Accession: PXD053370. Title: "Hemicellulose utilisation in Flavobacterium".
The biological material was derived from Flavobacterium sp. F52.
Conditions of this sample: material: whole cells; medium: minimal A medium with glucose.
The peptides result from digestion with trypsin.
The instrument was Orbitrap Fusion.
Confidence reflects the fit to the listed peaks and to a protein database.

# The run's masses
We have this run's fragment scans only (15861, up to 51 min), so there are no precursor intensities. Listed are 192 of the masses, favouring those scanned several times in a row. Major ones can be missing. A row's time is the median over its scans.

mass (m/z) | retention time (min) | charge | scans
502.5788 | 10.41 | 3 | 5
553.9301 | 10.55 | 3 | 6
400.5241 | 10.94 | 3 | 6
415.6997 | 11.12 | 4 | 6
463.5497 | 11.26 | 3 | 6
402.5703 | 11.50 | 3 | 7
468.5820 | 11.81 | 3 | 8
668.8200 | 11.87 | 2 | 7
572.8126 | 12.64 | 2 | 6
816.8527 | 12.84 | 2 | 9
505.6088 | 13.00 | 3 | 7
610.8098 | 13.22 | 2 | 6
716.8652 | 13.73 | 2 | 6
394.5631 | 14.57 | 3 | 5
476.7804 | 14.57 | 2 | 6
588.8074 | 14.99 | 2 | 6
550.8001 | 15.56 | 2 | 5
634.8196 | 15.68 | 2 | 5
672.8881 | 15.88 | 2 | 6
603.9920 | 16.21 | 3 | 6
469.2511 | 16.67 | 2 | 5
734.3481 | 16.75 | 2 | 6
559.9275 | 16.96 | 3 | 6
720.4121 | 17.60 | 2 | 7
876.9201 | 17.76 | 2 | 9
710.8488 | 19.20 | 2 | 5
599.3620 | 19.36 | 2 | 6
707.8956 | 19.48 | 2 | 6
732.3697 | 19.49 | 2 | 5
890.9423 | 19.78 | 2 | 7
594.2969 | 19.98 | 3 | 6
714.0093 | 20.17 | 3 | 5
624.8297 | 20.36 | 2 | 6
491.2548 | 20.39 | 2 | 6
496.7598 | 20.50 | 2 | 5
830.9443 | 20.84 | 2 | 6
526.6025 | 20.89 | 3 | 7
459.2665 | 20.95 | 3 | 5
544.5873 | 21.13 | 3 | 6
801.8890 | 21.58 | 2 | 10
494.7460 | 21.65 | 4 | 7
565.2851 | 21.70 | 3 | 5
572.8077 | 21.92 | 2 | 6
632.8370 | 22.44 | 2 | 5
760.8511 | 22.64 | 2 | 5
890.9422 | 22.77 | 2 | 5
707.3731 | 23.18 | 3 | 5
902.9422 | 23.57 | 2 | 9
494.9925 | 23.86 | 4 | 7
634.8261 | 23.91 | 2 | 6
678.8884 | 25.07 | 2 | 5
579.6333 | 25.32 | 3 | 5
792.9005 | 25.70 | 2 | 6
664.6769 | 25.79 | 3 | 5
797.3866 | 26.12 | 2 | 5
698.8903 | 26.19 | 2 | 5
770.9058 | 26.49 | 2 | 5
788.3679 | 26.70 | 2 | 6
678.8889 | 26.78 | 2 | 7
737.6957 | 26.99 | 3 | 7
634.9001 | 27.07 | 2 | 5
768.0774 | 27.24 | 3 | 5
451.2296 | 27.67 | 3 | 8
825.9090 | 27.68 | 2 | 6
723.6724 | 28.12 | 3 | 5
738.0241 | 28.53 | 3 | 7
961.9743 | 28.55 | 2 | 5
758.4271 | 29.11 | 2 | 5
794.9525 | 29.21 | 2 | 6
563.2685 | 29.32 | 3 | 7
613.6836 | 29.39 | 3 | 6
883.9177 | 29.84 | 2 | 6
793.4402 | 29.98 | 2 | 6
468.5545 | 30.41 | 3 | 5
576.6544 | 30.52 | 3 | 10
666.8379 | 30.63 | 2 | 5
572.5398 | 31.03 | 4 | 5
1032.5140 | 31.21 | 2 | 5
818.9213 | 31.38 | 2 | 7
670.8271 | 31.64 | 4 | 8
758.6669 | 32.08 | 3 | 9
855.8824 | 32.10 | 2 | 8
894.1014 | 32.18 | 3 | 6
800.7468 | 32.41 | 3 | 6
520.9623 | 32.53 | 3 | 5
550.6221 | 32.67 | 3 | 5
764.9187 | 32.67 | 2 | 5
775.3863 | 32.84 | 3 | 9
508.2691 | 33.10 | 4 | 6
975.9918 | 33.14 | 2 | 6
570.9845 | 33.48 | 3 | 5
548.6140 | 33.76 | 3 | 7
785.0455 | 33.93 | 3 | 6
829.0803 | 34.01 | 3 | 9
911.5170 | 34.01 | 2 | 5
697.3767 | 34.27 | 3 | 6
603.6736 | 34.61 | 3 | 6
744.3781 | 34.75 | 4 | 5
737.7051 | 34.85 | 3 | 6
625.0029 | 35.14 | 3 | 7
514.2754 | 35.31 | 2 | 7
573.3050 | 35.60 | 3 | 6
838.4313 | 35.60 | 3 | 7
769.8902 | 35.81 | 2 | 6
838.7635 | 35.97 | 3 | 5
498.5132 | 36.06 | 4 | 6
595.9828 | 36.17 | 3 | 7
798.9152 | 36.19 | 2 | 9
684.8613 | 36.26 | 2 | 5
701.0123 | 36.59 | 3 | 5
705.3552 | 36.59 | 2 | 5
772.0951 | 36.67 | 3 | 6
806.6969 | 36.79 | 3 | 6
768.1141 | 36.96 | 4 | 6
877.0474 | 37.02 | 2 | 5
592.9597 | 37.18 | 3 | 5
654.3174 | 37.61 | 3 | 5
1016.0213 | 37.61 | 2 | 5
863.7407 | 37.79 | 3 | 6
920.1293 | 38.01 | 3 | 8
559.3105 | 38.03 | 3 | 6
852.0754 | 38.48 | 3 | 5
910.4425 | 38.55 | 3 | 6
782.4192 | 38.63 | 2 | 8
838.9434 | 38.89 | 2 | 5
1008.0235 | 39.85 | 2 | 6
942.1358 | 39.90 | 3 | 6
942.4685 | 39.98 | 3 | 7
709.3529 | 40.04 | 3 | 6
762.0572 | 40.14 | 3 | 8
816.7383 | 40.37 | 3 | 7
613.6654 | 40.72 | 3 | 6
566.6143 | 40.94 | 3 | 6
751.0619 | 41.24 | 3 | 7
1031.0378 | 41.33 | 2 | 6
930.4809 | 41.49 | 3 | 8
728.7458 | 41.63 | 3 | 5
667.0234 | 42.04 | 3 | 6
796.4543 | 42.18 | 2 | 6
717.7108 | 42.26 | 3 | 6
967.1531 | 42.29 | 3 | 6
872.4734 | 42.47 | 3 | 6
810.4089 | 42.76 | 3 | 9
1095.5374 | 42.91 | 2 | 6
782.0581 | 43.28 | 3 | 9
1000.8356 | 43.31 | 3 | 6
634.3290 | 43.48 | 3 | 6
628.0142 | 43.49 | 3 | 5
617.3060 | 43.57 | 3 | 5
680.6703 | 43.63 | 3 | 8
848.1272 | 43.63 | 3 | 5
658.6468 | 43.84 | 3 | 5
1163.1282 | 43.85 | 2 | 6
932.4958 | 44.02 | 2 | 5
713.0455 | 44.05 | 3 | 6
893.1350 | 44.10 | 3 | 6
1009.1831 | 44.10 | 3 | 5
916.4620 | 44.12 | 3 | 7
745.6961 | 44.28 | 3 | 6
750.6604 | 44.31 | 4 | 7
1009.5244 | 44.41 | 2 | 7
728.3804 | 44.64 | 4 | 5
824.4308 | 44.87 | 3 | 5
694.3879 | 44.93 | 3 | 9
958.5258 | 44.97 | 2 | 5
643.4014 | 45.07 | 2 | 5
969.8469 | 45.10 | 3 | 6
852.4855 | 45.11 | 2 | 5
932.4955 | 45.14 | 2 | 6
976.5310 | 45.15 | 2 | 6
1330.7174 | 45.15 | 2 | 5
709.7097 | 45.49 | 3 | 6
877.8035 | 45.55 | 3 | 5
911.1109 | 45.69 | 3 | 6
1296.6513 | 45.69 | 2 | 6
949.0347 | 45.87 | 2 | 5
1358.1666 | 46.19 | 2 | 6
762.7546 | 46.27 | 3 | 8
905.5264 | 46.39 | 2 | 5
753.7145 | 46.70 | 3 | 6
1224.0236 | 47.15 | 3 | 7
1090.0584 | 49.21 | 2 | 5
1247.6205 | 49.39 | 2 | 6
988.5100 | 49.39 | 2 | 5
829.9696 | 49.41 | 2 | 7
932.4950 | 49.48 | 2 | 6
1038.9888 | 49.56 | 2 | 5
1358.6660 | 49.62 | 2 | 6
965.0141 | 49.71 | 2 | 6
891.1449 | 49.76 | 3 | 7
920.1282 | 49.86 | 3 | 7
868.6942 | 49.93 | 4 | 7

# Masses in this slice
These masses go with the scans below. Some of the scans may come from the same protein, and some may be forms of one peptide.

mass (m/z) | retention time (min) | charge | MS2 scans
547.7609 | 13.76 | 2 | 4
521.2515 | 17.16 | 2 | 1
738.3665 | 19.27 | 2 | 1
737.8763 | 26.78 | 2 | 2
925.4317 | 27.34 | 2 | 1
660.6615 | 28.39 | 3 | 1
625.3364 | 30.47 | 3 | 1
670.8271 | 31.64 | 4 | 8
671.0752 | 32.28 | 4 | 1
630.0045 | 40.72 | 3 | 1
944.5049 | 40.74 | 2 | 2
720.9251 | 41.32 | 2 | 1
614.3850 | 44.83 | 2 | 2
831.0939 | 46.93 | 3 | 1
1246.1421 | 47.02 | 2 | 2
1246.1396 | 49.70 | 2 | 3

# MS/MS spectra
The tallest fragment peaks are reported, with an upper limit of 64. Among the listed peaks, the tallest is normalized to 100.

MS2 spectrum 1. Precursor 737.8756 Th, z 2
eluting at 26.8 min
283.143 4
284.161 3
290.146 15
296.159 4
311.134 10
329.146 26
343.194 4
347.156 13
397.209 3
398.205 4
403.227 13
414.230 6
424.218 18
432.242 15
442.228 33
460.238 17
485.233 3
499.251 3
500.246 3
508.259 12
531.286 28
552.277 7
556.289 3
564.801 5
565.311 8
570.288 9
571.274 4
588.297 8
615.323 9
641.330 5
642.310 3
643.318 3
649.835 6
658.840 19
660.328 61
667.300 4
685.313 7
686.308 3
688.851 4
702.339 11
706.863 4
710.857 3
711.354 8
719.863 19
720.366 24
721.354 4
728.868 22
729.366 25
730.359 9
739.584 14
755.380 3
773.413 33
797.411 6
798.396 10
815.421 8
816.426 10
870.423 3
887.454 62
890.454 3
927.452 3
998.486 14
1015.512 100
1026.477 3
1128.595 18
Fragment annotation:
- y(2), 290.146
- y(3), 403.227
- y(4), 531.286
- y(5), 660.328
- y(6), 773.413
- y(7), 887.454
- y(8), 1015.512
- y(8) 2+, 508.259
- y(9), 1128.595
- y(9) 2+, 564.801
- y(10) 2+, 615.323
- y(11) 2+, 658.840
- b(4), 347.156
- b(5), 460.238
- b(6), 588.297
- b(7), 702.339
- b(8), 815.421
- y(7)-NH3, 870.423
- y(8)-NH3, 998.486
- y(8)-H2O 2+, 499.251
- y(9)-NH3 2+, 556.289
- y(11)-H2O 2+, 649.835
- b(4)-H2O, 329.146
- b(5)-H2O, 442.228
- b(6)-H2O, 570.288
- b(6)-NH3, 571.274
- b(7)-NH3, 685.313
- b(8)-H2O, 797.411
- b(8)-NH3, 798.396
- a(5), 432.242
- prec-H2O 2+, 728.868
- prec-NH3 2+, 729.366
- TIQ internal, 343.194
- QNIE internal, 485.233
What it could be:
- GTSTIQNIEQIDR (prob. 99%)
Source protein: UDP-N-acetylglucosamine 1-carboxyvinyltransferase (murA, A0ABY0M0L1, Flavobacterium anhuiense)

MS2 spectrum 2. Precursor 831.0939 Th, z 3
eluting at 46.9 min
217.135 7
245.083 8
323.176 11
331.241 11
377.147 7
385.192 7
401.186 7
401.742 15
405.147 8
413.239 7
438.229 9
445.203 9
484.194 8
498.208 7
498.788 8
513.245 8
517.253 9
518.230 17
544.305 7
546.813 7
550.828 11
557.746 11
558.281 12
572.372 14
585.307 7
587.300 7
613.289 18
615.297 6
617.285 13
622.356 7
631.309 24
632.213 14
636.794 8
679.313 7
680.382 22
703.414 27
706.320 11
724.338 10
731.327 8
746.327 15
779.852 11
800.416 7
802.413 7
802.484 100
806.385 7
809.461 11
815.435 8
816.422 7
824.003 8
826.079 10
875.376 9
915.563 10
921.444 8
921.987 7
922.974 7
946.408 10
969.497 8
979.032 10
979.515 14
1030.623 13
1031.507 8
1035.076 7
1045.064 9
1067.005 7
Fragment annotation:
- y(6), 572.372
- y(7), 703.414
- y(8), 802.484
- y(8) 2+, 401.742
- y(9), 915.563
- y(11) 2+, 550.828
- y(14) 2+, 680.382
- b(4), 405.147
- b(5), 518.230
- b(6), 631.309
- b(7), 746.327
- b(8), 875.376
- b(9), 946.408
- y(19)-H2O 2+, 921.987
- y(20)-NH3 2+, 979.032
- y(21)-H2O 2+, 1035.076
- b(6)-H2O, 613.289
- a(4), 377.147
What it could be:
- GTDMLLDEASVTGTANIVMAAVLAK (prob. 99%)
Source protein: UDP-N-acetylglucosamine 1-carboxyvinyltransferase (murA, A0ABY0M0L1, Flavobacterium anhuiense)

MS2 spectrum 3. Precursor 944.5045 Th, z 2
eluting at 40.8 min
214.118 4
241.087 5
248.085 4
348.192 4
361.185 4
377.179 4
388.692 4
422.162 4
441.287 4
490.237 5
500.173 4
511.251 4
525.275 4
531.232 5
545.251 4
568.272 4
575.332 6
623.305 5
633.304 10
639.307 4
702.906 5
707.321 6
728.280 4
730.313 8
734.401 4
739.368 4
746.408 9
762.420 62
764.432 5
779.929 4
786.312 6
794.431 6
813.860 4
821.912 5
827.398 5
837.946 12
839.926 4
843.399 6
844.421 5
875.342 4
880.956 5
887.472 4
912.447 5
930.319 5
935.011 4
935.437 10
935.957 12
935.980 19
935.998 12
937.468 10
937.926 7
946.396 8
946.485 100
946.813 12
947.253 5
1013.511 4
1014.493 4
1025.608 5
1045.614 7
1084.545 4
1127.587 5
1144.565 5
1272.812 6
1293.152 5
Fragment annotation:
- y(6), 762.420
- y(9), 1045.614
- y(13) 2+, 794.431
- y(14) 2+, 837.946
- y(15) 2+, 887.472
- b(2), 214.118
- b(6), 730.313
- b(7), 843.399
- b(9), 1013.511
- prec-NH3 2+, 935.998
What it could be:
- NVSWENLGLIPNTFRK (prob. 90%)
Source protein: UDP-N-acetylglucosamine 1-carboxyvinyltransferase (murA, A0ABY0M0L1, Flavobacterium anhuiense)

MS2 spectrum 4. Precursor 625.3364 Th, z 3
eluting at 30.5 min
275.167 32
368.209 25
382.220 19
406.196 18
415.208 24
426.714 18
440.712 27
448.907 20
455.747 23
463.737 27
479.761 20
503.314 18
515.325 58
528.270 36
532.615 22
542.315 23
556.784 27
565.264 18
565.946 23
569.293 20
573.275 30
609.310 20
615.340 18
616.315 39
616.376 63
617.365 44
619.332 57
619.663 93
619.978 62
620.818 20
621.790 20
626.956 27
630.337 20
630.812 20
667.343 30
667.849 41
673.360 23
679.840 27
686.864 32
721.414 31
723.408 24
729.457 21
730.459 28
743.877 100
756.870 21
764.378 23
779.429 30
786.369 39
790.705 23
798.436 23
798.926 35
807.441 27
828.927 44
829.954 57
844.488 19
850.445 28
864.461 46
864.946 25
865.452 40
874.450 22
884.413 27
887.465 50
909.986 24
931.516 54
Fragment annotation:
- y(3), 275.167
- y(12) 2+, 667.343
- b(6), 779.429
- b(8) 2+, 528.270
- b(9) 2+, 556.784
- b(11) 2+, 686.864
- b(12) 2+, 743.877
- b(14) 2+, 828.927
- b(15) 2+, 864.461
- y(15)-H2O 2+, 850.445
- b(10)-NH3 2+, 621.790
- prec-H2O 3+, 619.332
- prec-NH3 3+, 619.663
- y(12) 2+ iso1, 667.849
What it could be:
- RRLDTHFEGFINLGAK (prob. 99%)
Source protein: UDP-N-acetylglucosamine 1-carboxyvinyltransferase (murA, A0ABY0M0L1, Flavobacterium anhuiense)
Probable second peptide in the scan: MKPNTQQLSDLTIQVR (3+, m/z 624.67): y(4) 515.325, y(5) 616.376, y(6) 729.457, y(7) 844.488, y(8) 931.516

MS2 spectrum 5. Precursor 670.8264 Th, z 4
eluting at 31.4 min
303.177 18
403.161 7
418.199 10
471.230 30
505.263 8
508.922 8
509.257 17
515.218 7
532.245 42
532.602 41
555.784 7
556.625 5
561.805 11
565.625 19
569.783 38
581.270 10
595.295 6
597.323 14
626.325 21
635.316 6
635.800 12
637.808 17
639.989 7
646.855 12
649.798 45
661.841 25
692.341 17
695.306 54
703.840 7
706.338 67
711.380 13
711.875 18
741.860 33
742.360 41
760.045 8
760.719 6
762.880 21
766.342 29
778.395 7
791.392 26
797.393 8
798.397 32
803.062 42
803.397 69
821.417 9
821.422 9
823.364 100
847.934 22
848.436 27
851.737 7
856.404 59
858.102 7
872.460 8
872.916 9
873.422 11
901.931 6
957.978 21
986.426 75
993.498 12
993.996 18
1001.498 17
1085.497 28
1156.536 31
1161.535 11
Fragment annotation:
- y(2), 303.177
- y(3), 418.199
- y(4), 532.245
- y(5), 695.306
- y(6), 766.342
- y(7), 823.364
- y(8), 986.426
- y(9), 1085.497
- y(10), 1156.536
- y(11) 2+, 635.316
- y(12) 2+, 703.840
- y(20) 3+, 760.045
- y(21) 3+, 803.062
- y(22) 3+, 856.404
- b(3), 403.161
- b(11) 2+, 637.808
- b(12) 2+, 706.338
- b(12) 3+, 471.230
- b(13) 2+, 762.880
- b(13) 3+, 508.922
- b(14) 2+, 798.397
- b(14) 3+, 532.602
- b(15) 2+, 847.934
- b(15) 3+, 565.625
- b(17) 2+, 957.978
- b(18) 2+, 993.498
- y(4)-NH3, 515.218
- y(21) 3+ iso1, 803.397
- b(15) 2+ iso1, 848.436
- b(18) 2+ iso1, 993.996
What it could be:
- IC(+57.02)EAFRPVTAEHIAVYGAYNDQR (prob. 99%)

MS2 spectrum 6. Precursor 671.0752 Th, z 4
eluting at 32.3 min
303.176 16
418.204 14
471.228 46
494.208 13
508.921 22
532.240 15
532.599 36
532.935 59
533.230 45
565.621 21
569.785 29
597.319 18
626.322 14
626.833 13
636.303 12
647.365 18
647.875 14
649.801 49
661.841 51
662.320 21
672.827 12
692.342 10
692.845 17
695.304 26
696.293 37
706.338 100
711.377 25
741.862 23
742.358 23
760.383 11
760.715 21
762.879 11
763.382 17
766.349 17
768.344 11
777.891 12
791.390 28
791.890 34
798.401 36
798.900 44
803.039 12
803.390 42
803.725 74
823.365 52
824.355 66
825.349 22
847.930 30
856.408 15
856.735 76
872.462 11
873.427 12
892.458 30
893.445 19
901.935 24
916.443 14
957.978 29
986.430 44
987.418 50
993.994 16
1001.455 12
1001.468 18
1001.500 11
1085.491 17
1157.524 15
Against scan 5, this peptide measures about 1.00 Da heavier. Recurring here: scan 5's b(13) 3+, b(14) 2+, b(14) 3+, b(15) 2+, b(15) 3+, b(17) 2+, y(2) and y(3). Shifted by that mass: scan 5's y(4) to 533.230, y(5) to 696.293, y(7) to 824.355, y(8) to 987.418, y(10) to 1157.524.
Fragment annotation:
- y(2), 303.176
- y(3), 418.204
- y(4), 533.230
- y(5), 696.293
- y(7), 824.355
- y(8), 987.418
- y(8) 2+, 494.208
- y(10), 1157.524
- y(20) 3+, 760.383
- y(21) 3+, 803.390
- y(22) 3+, 856.735
- b(12) 2+, 706.338
- b(12) 3+, 471.228
- b(13) 2+, 762.879
- b(13) 3+, 508.921
- b(14) 2+, 798.401
- b(14) 3+, 532.599
- b(15) 2+, 847.930
- b(15) 3+, 565.621
- b(17) 2+, 957.978
- b(7)-H2O, 856.408
- b(14) 3+ iso1, 532.935
- y(20) 3+ iso1, 760.715
- b(13) 2+ iso1, 763.382
- b(14) 2+ iso1, 798.900
- y(21) 3+ iso1, 803.725
What it could be:
- IC(+57.02)EAFRPVTAEHIAVYGAYN(+0.98)DQR (prob. 75%)
- IC(+57.02)EAFRPVTAEHIAVYGAYNDQR selected as M+1 (prob. 20%)

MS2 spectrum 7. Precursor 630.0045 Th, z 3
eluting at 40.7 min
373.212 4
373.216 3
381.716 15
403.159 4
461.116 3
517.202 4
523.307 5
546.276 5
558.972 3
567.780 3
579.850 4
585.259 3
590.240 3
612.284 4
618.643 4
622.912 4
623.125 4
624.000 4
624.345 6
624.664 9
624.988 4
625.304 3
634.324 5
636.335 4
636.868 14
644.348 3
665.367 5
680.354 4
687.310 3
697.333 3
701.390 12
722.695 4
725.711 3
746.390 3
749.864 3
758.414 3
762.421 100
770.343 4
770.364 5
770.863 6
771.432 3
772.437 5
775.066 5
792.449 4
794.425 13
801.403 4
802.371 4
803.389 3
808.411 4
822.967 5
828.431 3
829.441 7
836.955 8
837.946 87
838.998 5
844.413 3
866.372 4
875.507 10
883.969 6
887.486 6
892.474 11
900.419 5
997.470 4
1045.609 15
The same neutral mass as scan 3, at another charge and at about the same time. The peaks in common include that scan's y(6), y(9), y(13) 2+, y(14) 2+ and y(15) 2+.
Fragment annotation:
- y(5), 665.367
- y(6), 762.421
- y(6) 2+, 381.716
- y(7), 875.507
- y(9), 1045.609
- y(9) 2+, 523.307
- y(10) 2+, 579.850
- y(11) 2+, 636.868
- y(12) 2+, 701.390
- y(13) 2+, 794.425
- y(14) 2+, 837.946
- y(15) 2+, 887.486
- b(8), 900.419
- y(14)-NH3 2+, 829.441
- prec-H2O 3+, 624.000
- SWE internal, 403.159
- SWEN internal, 517.202
What it could be:
- NVSWENLGLIPNTFRK (prob. 99%)
Source protein: UDP-N-acetylglucosamine 1-carboxyvinyltransferase (murA, A0ABY0M0L1, Flavobacterium anhuiense)

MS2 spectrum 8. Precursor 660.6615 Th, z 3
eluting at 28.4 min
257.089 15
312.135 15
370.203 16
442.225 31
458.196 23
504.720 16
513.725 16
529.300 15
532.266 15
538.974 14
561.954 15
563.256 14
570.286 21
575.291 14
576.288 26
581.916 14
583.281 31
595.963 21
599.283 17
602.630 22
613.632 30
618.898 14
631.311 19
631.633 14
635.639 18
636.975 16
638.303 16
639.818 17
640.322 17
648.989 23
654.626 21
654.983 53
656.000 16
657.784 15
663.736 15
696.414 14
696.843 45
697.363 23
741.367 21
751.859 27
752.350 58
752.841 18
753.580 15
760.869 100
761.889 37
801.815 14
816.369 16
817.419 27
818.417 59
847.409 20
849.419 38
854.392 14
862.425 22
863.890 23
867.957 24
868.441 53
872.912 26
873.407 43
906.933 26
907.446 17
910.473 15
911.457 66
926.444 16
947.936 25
Compared with scan 1, the neutral mass is about 505.23 Da heavier. Shifted by that mass, divided by the ion's charge: that scan's y(8) 2+ to 760.869 (y(12) 2+ here), y(9) 2+ to 817.419 (y(13) 2+ here), y(11) 2+ to 911.457 (y(15) 2+ here).
Fragment annotation:
- y(9) 2+, 583.281
- y(10) 2+, 639.818
- y(11) 2+, 696.843
- y(12) 2+, 760.869
- y(13) 2+, 817.419
- y(14) 2+, 867.957
- y(15) 2+, 911.457
- y(10)-NH3 2+, 631.311
- y(12)-H2O 2+, 751.859
- y(12)-NH3 2+, 752.350
- b(5)-H2O, 442.225
- b(6)-H2O, 570.286
- b(9)-H2O, 926.444
- prec-NH3 3+, 654.983
- y(10) 2+ iso1, 640.322
What it could be:
- GTSTIQNIEQIDRGYER (prob. 90%)
Source protein: UDP-N-acetylglucosamine 1-carboxyvinyltransferase (murA, A0ABY0M0L1, Flavobacterium anhuiense)

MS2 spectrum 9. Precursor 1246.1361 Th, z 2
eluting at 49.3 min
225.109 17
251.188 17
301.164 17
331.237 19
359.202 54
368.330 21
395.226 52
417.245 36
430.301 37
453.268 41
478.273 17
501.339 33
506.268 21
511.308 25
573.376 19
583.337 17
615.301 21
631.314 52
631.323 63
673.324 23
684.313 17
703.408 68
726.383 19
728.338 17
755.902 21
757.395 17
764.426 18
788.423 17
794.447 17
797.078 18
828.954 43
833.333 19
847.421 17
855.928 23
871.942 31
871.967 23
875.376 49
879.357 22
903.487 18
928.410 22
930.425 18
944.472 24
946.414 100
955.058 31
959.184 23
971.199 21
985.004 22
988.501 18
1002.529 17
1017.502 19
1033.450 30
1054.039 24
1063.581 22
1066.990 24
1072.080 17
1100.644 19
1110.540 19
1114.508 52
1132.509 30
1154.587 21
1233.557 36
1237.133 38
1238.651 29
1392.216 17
The same neutral mass as scan 2, in a different charge state, but 2 min later. The peaks in common include that scan's b(6), b(8), b(9) and y(7).
Fragment annotation:
- y(3), 331.237
- y(4), 430.301
- y(5), 501.339
- y(7), 703.408
- y(11), 1100.644
- b(6), 631.314
- b(8), 875.376
- b(9), 946.414
- b(10), 1033.450
- b(11), 1132.509
- b(12), 1233.557
- y(16)-H2O 2+, 764.426
- b(7)-H2O, 728.338
- b(9)-H2O, 928.410
- b(11)-H2O, 1114.508
- prec-H2O 2+, 1237.133
What it could be:
- GTDMLLDEASVTGTANIVMAAVLAK (prob. 90%)
Source protein: UDP-N-acetylglucosamine 1-carboxyvinyltransferase (murA, A0ABY0M0L1, Flavobacterium anhuiense)

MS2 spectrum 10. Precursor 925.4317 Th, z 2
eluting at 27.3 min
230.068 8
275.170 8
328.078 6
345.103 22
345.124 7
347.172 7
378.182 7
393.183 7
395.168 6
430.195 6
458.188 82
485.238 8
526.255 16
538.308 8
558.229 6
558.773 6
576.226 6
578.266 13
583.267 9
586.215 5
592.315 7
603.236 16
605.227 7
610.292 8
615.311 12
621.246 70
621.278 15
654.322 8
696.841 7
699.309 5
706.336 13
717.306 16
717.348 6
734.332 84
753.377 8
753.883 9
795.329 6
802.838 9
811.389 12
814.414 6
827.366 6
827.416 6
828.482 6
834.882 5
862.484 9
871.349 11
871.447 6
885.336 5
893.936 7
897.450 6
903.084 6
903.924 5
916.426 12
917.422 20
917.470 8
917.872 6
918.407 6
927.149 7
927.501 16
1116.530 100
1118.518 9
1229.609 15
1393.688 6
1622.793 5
Fragment annotation:
- y(7), 811.389
- y(10), 1116.530
- y(10) 2+, 558.773
- y(11), 1229.609
- y(11) 2+, 615.311
- y(12) 2+, 696.841
- y(13) 2+, 753.377
- b(3), 345.103
- b(4), 458.188
- b(5), 621.246
- b(6), 734.332
- b(14) 2+, 802.838
- b(3)-NH3, 328.078
- b(5)-H2O, 603.236
- b(6)-NH3, 717.306
- a(4), 430.195
- a(6), 706.336
- prec-H2O 2+, 916.426
- y(13) 2+ iso1, 753.883
What it could be:
- NDDIYIPAHTN(+0.98)GYEVK (prob. 75%)
- something unlisted (prob. 25%)
Source protein: UDP-N-acetylglucosamine 1-carboxyvinyltransferase (murA, A0ABY0M0L1, Flavobacterium anhuiense), if the peptide is right

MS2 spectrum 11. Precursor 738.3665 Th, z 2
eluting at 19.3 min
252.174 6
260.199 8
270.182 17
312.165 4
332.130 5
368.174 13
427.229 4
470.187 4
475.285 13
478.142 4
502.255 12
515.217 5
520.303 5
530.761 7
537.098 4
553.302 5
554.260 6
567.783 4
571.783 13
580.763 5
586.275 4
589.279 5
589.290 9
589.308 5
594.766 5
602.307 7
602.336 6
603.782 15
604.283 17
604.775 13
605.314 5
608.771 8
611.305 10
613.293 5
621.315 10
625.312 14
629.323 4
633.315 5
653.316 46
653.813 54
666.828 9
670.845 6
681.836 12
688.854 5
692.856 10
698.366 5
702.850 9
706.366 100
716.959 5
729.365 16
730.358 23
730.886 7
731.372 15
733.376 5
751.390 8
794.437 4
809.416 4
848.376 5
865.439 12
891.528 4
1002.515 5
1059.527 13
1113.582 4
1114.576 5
Fragment annotation:
- y(2), 260.199
- y(4), 475.285
- y(6), 751.390
- y(7), 865.439
- y(8), 1002.515
- y(9), 1059.527
- y(10) 2+, 603.782
- y(11) 2+, 653.316
- y(12) 2+, 702.850
- b(3), 270.182
- b(6), 611.305
- b(11) 2+, 608.771
- y(6)-H2O, 733.376
- y(10)-CH4SO 2+, 571.783
- y(10)-H2O 2+, 594.766
- y(11)-CH4SO 2+, 621.315
- b(3)-H2O, 252.174
- prec-CH4SO 2+, 706.366
- prec-H2O 2+, 729.365
- y(10) 2+ iso1, 604.283
- y(11) 2+ iso1, 653.813
What it could be:
- AVVM(+15.99)GHNFESQLK (prob. 99%)
Source protein: UDP-N-acetylglucosamine 1-carboxyvinyltransferase (murA, A0ABY0M0L1, Flavobacterium anhuiense)

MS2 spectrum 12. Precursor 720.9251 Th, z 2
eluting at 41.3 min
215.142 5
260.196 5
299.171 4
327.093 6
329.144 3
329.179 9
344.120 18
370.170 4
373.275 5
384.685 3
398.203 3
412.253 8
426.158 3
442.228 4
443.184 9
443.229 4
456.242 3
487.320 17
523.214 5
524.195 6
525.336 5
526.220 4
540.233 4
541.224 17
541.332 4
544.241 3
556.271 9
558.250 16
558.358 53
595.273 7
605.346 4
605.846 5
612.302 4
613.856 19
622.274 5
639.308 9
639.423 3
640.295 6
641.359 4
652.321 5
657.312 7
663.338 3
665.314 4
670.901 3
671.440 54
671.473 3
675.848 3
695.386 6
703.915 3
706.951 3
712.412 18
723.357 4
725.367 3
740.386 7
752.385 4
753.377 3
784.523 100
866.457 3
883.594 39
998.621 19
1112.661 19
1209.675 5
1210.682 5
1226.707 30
Fragment annotation:
- y(2), 260.196
- y(3), 373.275
- y(4), 487.320
- y(5), 558.358
- y(6), 671.440
- y(7), 784.523
- y(8), 883.594
- y(9), 998.621
- y(10), 1112.661
- y(11), 1226.707
- y(11) 2+, 613.856
- b(2), 215.142
- b(3), 329.179
- b(4), 443.229
- b(5), 558.250
- b(6), 657.312
- y(5)-NH3, 541.332
- y(11)-NH3, 1209.675
- y(11)-NH3 2+, 605.346
- b(5)-H2O, 540.233
- b(5)-NH3, 541.224
- b(6)-H2O, 639.308
- b(6)-NH3, 640.295
- b(7)-H2O, 752.385
- b(7)-NH3, 753.377
- b(8)-NH3, 866.457
- prec-NH3 2+, 712.412
- LAN internal, 299.171
- NDV internal, 329.144
- NND internal, 344.120
- LLAN internal, 412.253
- NDVL internal, 442.228
- NNDV internal, 443.184
- y(11)-NH3 2+ iso1, 605.846
- y(11)-NH3 iso1, 1210.682
What it could be:
- TINNDVLLANIIK (prob. 99%)
Source protein: Ribosomal silencing factor RsfS (rsfS, A0A444VUI6, Flavobacterium anhuiense)

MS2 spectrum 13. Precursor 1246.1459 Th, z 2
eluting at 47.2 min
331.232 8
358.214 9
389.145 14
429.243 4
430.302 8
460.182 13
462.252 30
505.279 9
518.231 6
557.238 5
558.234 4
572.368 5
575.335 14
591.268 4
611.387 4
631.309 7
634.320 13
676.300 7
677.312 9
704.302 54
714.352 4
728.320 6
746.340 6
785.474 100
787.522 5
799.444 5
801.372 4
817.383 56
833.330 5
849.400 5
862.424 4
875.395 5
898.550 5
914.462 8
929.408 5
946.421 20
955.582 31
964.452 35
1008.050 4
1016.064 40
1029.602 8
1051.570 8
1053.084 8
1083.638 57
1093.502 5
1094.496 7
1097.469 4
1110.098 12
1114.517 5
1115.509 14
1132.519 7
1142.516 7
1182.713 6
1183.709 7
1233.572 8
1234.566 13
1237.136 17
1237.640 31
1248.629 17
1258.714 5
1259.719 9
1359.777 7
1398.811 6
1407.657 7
The same neutral mass as scan 2, at another charge and at about the same time. The peaks in common include scan 2's b(5), b(6), b(7), b(8), b(9) and y(6).
Fragment annotation:
- y(3), 331.232
- y(4), 430.302
- y(6), 572.368
- y(10), 1029.602
- y(13), 1258.714
- y(14), 1359.777
- b(5), 518.231
- b(6), 631.309
- b(7), 746.340
- b(8), 875.395
- b(9), 946.421
- b(11), 1132.519
- b(12), 1233.572
- y(8)-NH3, 785.474
- y(9)-NH3, 898.550
- y(11)-NH3, 1083.638
- y(12)-H2O, 1183.709
- b(7)-H2O, 728.320
- b(11)-H2O, 1114.517
- prec-H2O 2+, 1237.136
- prec-NH3 2+, 1237.640
- MLL internal, 358.214
What it could be:
- GTDMLLDEASVTGTANIVMAAVLAK (prob. 90%)
Source protein: UDP-N-acetylglucosamine 1-carboxyvinyltransferase (murA, A0ABY0M0L1, Flavobacterium anhuiense)

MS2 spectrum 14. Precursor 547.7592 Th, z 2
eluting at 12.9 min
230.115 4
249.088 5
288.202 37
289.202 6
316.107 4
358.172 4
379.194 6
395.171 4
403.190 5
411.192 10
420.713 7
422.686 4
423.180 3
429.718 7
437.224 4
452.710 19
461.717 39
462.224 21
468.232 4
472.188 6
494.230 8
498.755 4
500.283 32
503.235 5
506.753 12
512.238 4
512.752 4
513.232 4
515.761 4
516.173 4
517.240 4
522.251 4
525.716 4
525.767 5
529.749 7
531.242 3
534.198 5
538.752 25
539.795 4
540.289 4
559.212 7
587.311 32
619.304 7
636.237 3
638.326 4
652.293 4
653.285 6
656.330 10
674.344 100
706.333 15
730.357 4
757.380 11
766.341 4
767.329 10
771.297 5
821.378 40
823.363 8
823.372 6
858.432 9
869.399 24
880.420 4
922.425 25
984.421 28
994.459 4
Fragment annotation:
- y(2), 288.202
- y(4), 500.283
- y(5), 587.311
- y(6), 674.344
- y(7), 821.378
- y(7) 2+, 411.192
- y(8), 922.425
- y(8) 2+, 461.717
- y(9) 2+, 512.238
- y(6)-H2O, 656.330
- y(7)-CH4SO, 757.380
- y(7)-CH4SO 2+, 379.194
- y(8)-CH4SO, 858.432
- y(8)-CH4SO 2+, 429.718
- y(8)-H2O 2+, 452.710
- y(9)-H2O 2+, 503.235
- b(6)-CH4SO, 531.242
- prec-CH4SO 2+, 515.761
- prec-H2O 2+, 538.752
- TM(+15.99) internal, 249.088
What it could be:
- ATTM(+15.99)SSPDIR (prob. 99%)
Source protein: UDP-N-acetylglucosamine 1-carboxyvinyltransferase (murA, A0ABY0M0L1, Flavobacterium anhuiense)

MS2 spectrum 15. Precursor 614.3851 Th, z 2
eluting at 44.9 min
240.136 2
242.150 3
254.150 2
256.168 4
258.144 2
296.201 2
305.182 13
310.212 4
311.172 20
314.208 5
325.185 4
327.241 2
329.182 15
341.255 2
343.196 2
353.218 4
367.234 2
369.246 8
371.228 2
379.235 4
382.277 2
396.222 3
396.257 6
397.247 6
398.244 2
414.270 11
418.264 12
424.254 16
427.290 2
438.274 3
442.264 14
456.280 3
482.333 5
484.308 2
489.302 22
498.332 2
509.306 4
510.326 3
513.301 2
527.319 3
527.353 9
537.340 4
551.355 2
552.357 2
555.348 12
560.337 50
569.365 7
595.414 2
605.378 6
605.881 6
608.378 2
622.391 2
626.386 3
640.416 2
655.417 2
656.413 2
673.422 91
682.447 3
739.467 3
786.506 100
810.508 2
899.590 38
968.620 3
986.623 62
Fragment annotation:
- y(3), 305.182
- y(4), 418.264
- y(5), 489.302
- y(6), 560.337
- y(7), 673.422
- y(8), 786.506
- y(9), 899.590
- y(10), 986.623
- b(3), 242.150
- b(4), 329.182
- b(5), 442.264
- b(6), 555.348
- b(8), 739.467
- b(9), 810.508
- y(7)-H2O, 655.417
- y(10)-H2O, 968.620
- b(4)-H2O, 311.172
- b(5)-H2O, 424.254
- b(6)-H2O, 537.340
- a(5), 414.270
- a(6), 527.353
- prec-H2O 2+, 605.378
- GIS internal, 258.144
- ISL internal, 314.208
- AALS internal, 343.196
- LIAA internal, 369.246
- GISL internal, 371.228
- ISLL internal, 427.290
- prec-H2O 2+ iso1, 605.881
What it could be:
- AGISLLIAALSAK (prob. 99%)
Source protein: UDP-N-acetylglucosamine 1-carboxyvinyltransferase (murA, A0ABY0M0L1, Flavobacterium anhuiense)

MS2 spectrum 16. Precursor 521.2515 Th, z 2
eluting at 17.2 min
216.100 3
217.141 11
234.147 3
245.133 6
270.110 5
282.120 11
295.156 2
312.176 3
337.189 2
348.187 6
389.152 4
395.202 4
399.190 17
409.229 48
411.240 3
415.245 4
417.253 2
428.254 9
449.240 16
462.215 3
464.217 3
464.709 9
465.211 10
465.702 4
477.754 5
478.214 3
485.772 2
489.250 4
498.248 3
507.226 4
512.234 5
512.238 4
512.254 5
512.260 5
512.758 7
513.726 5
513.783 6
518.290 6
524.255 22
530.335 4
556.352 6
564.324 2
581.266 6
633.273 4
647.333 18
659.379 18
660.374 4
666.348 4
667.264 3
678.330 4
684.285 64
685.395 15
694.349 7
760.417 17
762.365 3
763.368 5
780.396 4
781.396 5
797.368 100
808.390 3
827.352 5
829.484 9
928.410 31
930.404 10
Fragment annotation:
- y(2), 312.176
- y(3), 409.229
- y(4), 524.255
- y(5), 684.285
- y(6), 797.368
- y(6) 2+, 399.190
- y(7), 928.410
- y(7) 2+, 464.709
- b(2), 245.133
- b(5), 633.273
- y(4)-NH3, 507.226
- y(5)-NH3, 667.264
- y(7) 2+ iso1, 465.211
What it could be:
- IMLC(+57.02)DPHR (prob. 99%)
Source protein: UDP-N-acetylglucosamine 1-carboxyvinyltransferase (murA, A0ABY0M0L1, Flavobacterium anhuiense)

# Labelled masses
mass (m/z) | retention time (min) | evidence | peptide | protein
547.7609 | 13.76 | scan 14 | ATTM(+15.99)SSPDIR | murA
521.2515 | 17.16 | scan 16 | IMLC(+57.02)DPHR | murA
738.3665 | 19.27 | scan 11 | AVVM(+15.99)GHNFESQLK | murA
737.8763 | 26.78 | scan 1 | GTSTIQNIEQIDR | murA
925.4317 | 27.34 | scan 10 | NDDIYIPAHTN(+0.98)GYEVK (uncertain) | murA, if the peptide is right
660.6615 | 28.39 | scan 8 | GTSTIQNIEQIDRGYER | murA
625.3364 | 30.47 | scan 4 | RRLDTHFEGFINLGAK | murA
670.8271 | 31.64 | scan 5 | IC(+57.02)EAFRPVTAEHIAVYGAYNDQR | -
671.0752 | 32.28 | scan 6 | IC(+57.02)EAFRPVTAEHIAVYGAYN(+0.98)DQR (uncertain) | -
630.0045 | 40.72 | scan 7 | NVSWENLGLIPNTFRK | murA
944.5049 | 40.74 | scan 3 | NVSWENLGLIPNTFRK | murA
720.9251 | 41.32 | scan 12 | TINNDVLLANIIK | rsfS
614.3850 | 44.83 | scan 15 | AGISLLIAALSAK | murA
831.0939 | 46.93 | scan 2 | GTDMLLDEASVTGTANIVMAAVLAK | murA
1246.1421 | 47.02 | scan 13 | GTDMLLDEASVTGTANIVMAAVLAK | murA
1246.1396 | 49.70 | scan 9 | GTDMLLDEASVTGTANIVMAAVLAK | murA

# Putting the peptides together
- Scans 1, 2, 3, 4, 7, 8, 9, 11, 13, 14, 15 and 16: 9 peptides of UDP-N-acetylglucosamine 1-carboxyvinyltransferase (murA, A0ABY0M0L1, Flavobacterium anhuiense). These scans cover residues 126-141, 162-186, 262-277 and 362-422 of its 437 residues. Scan 10 may belong here too.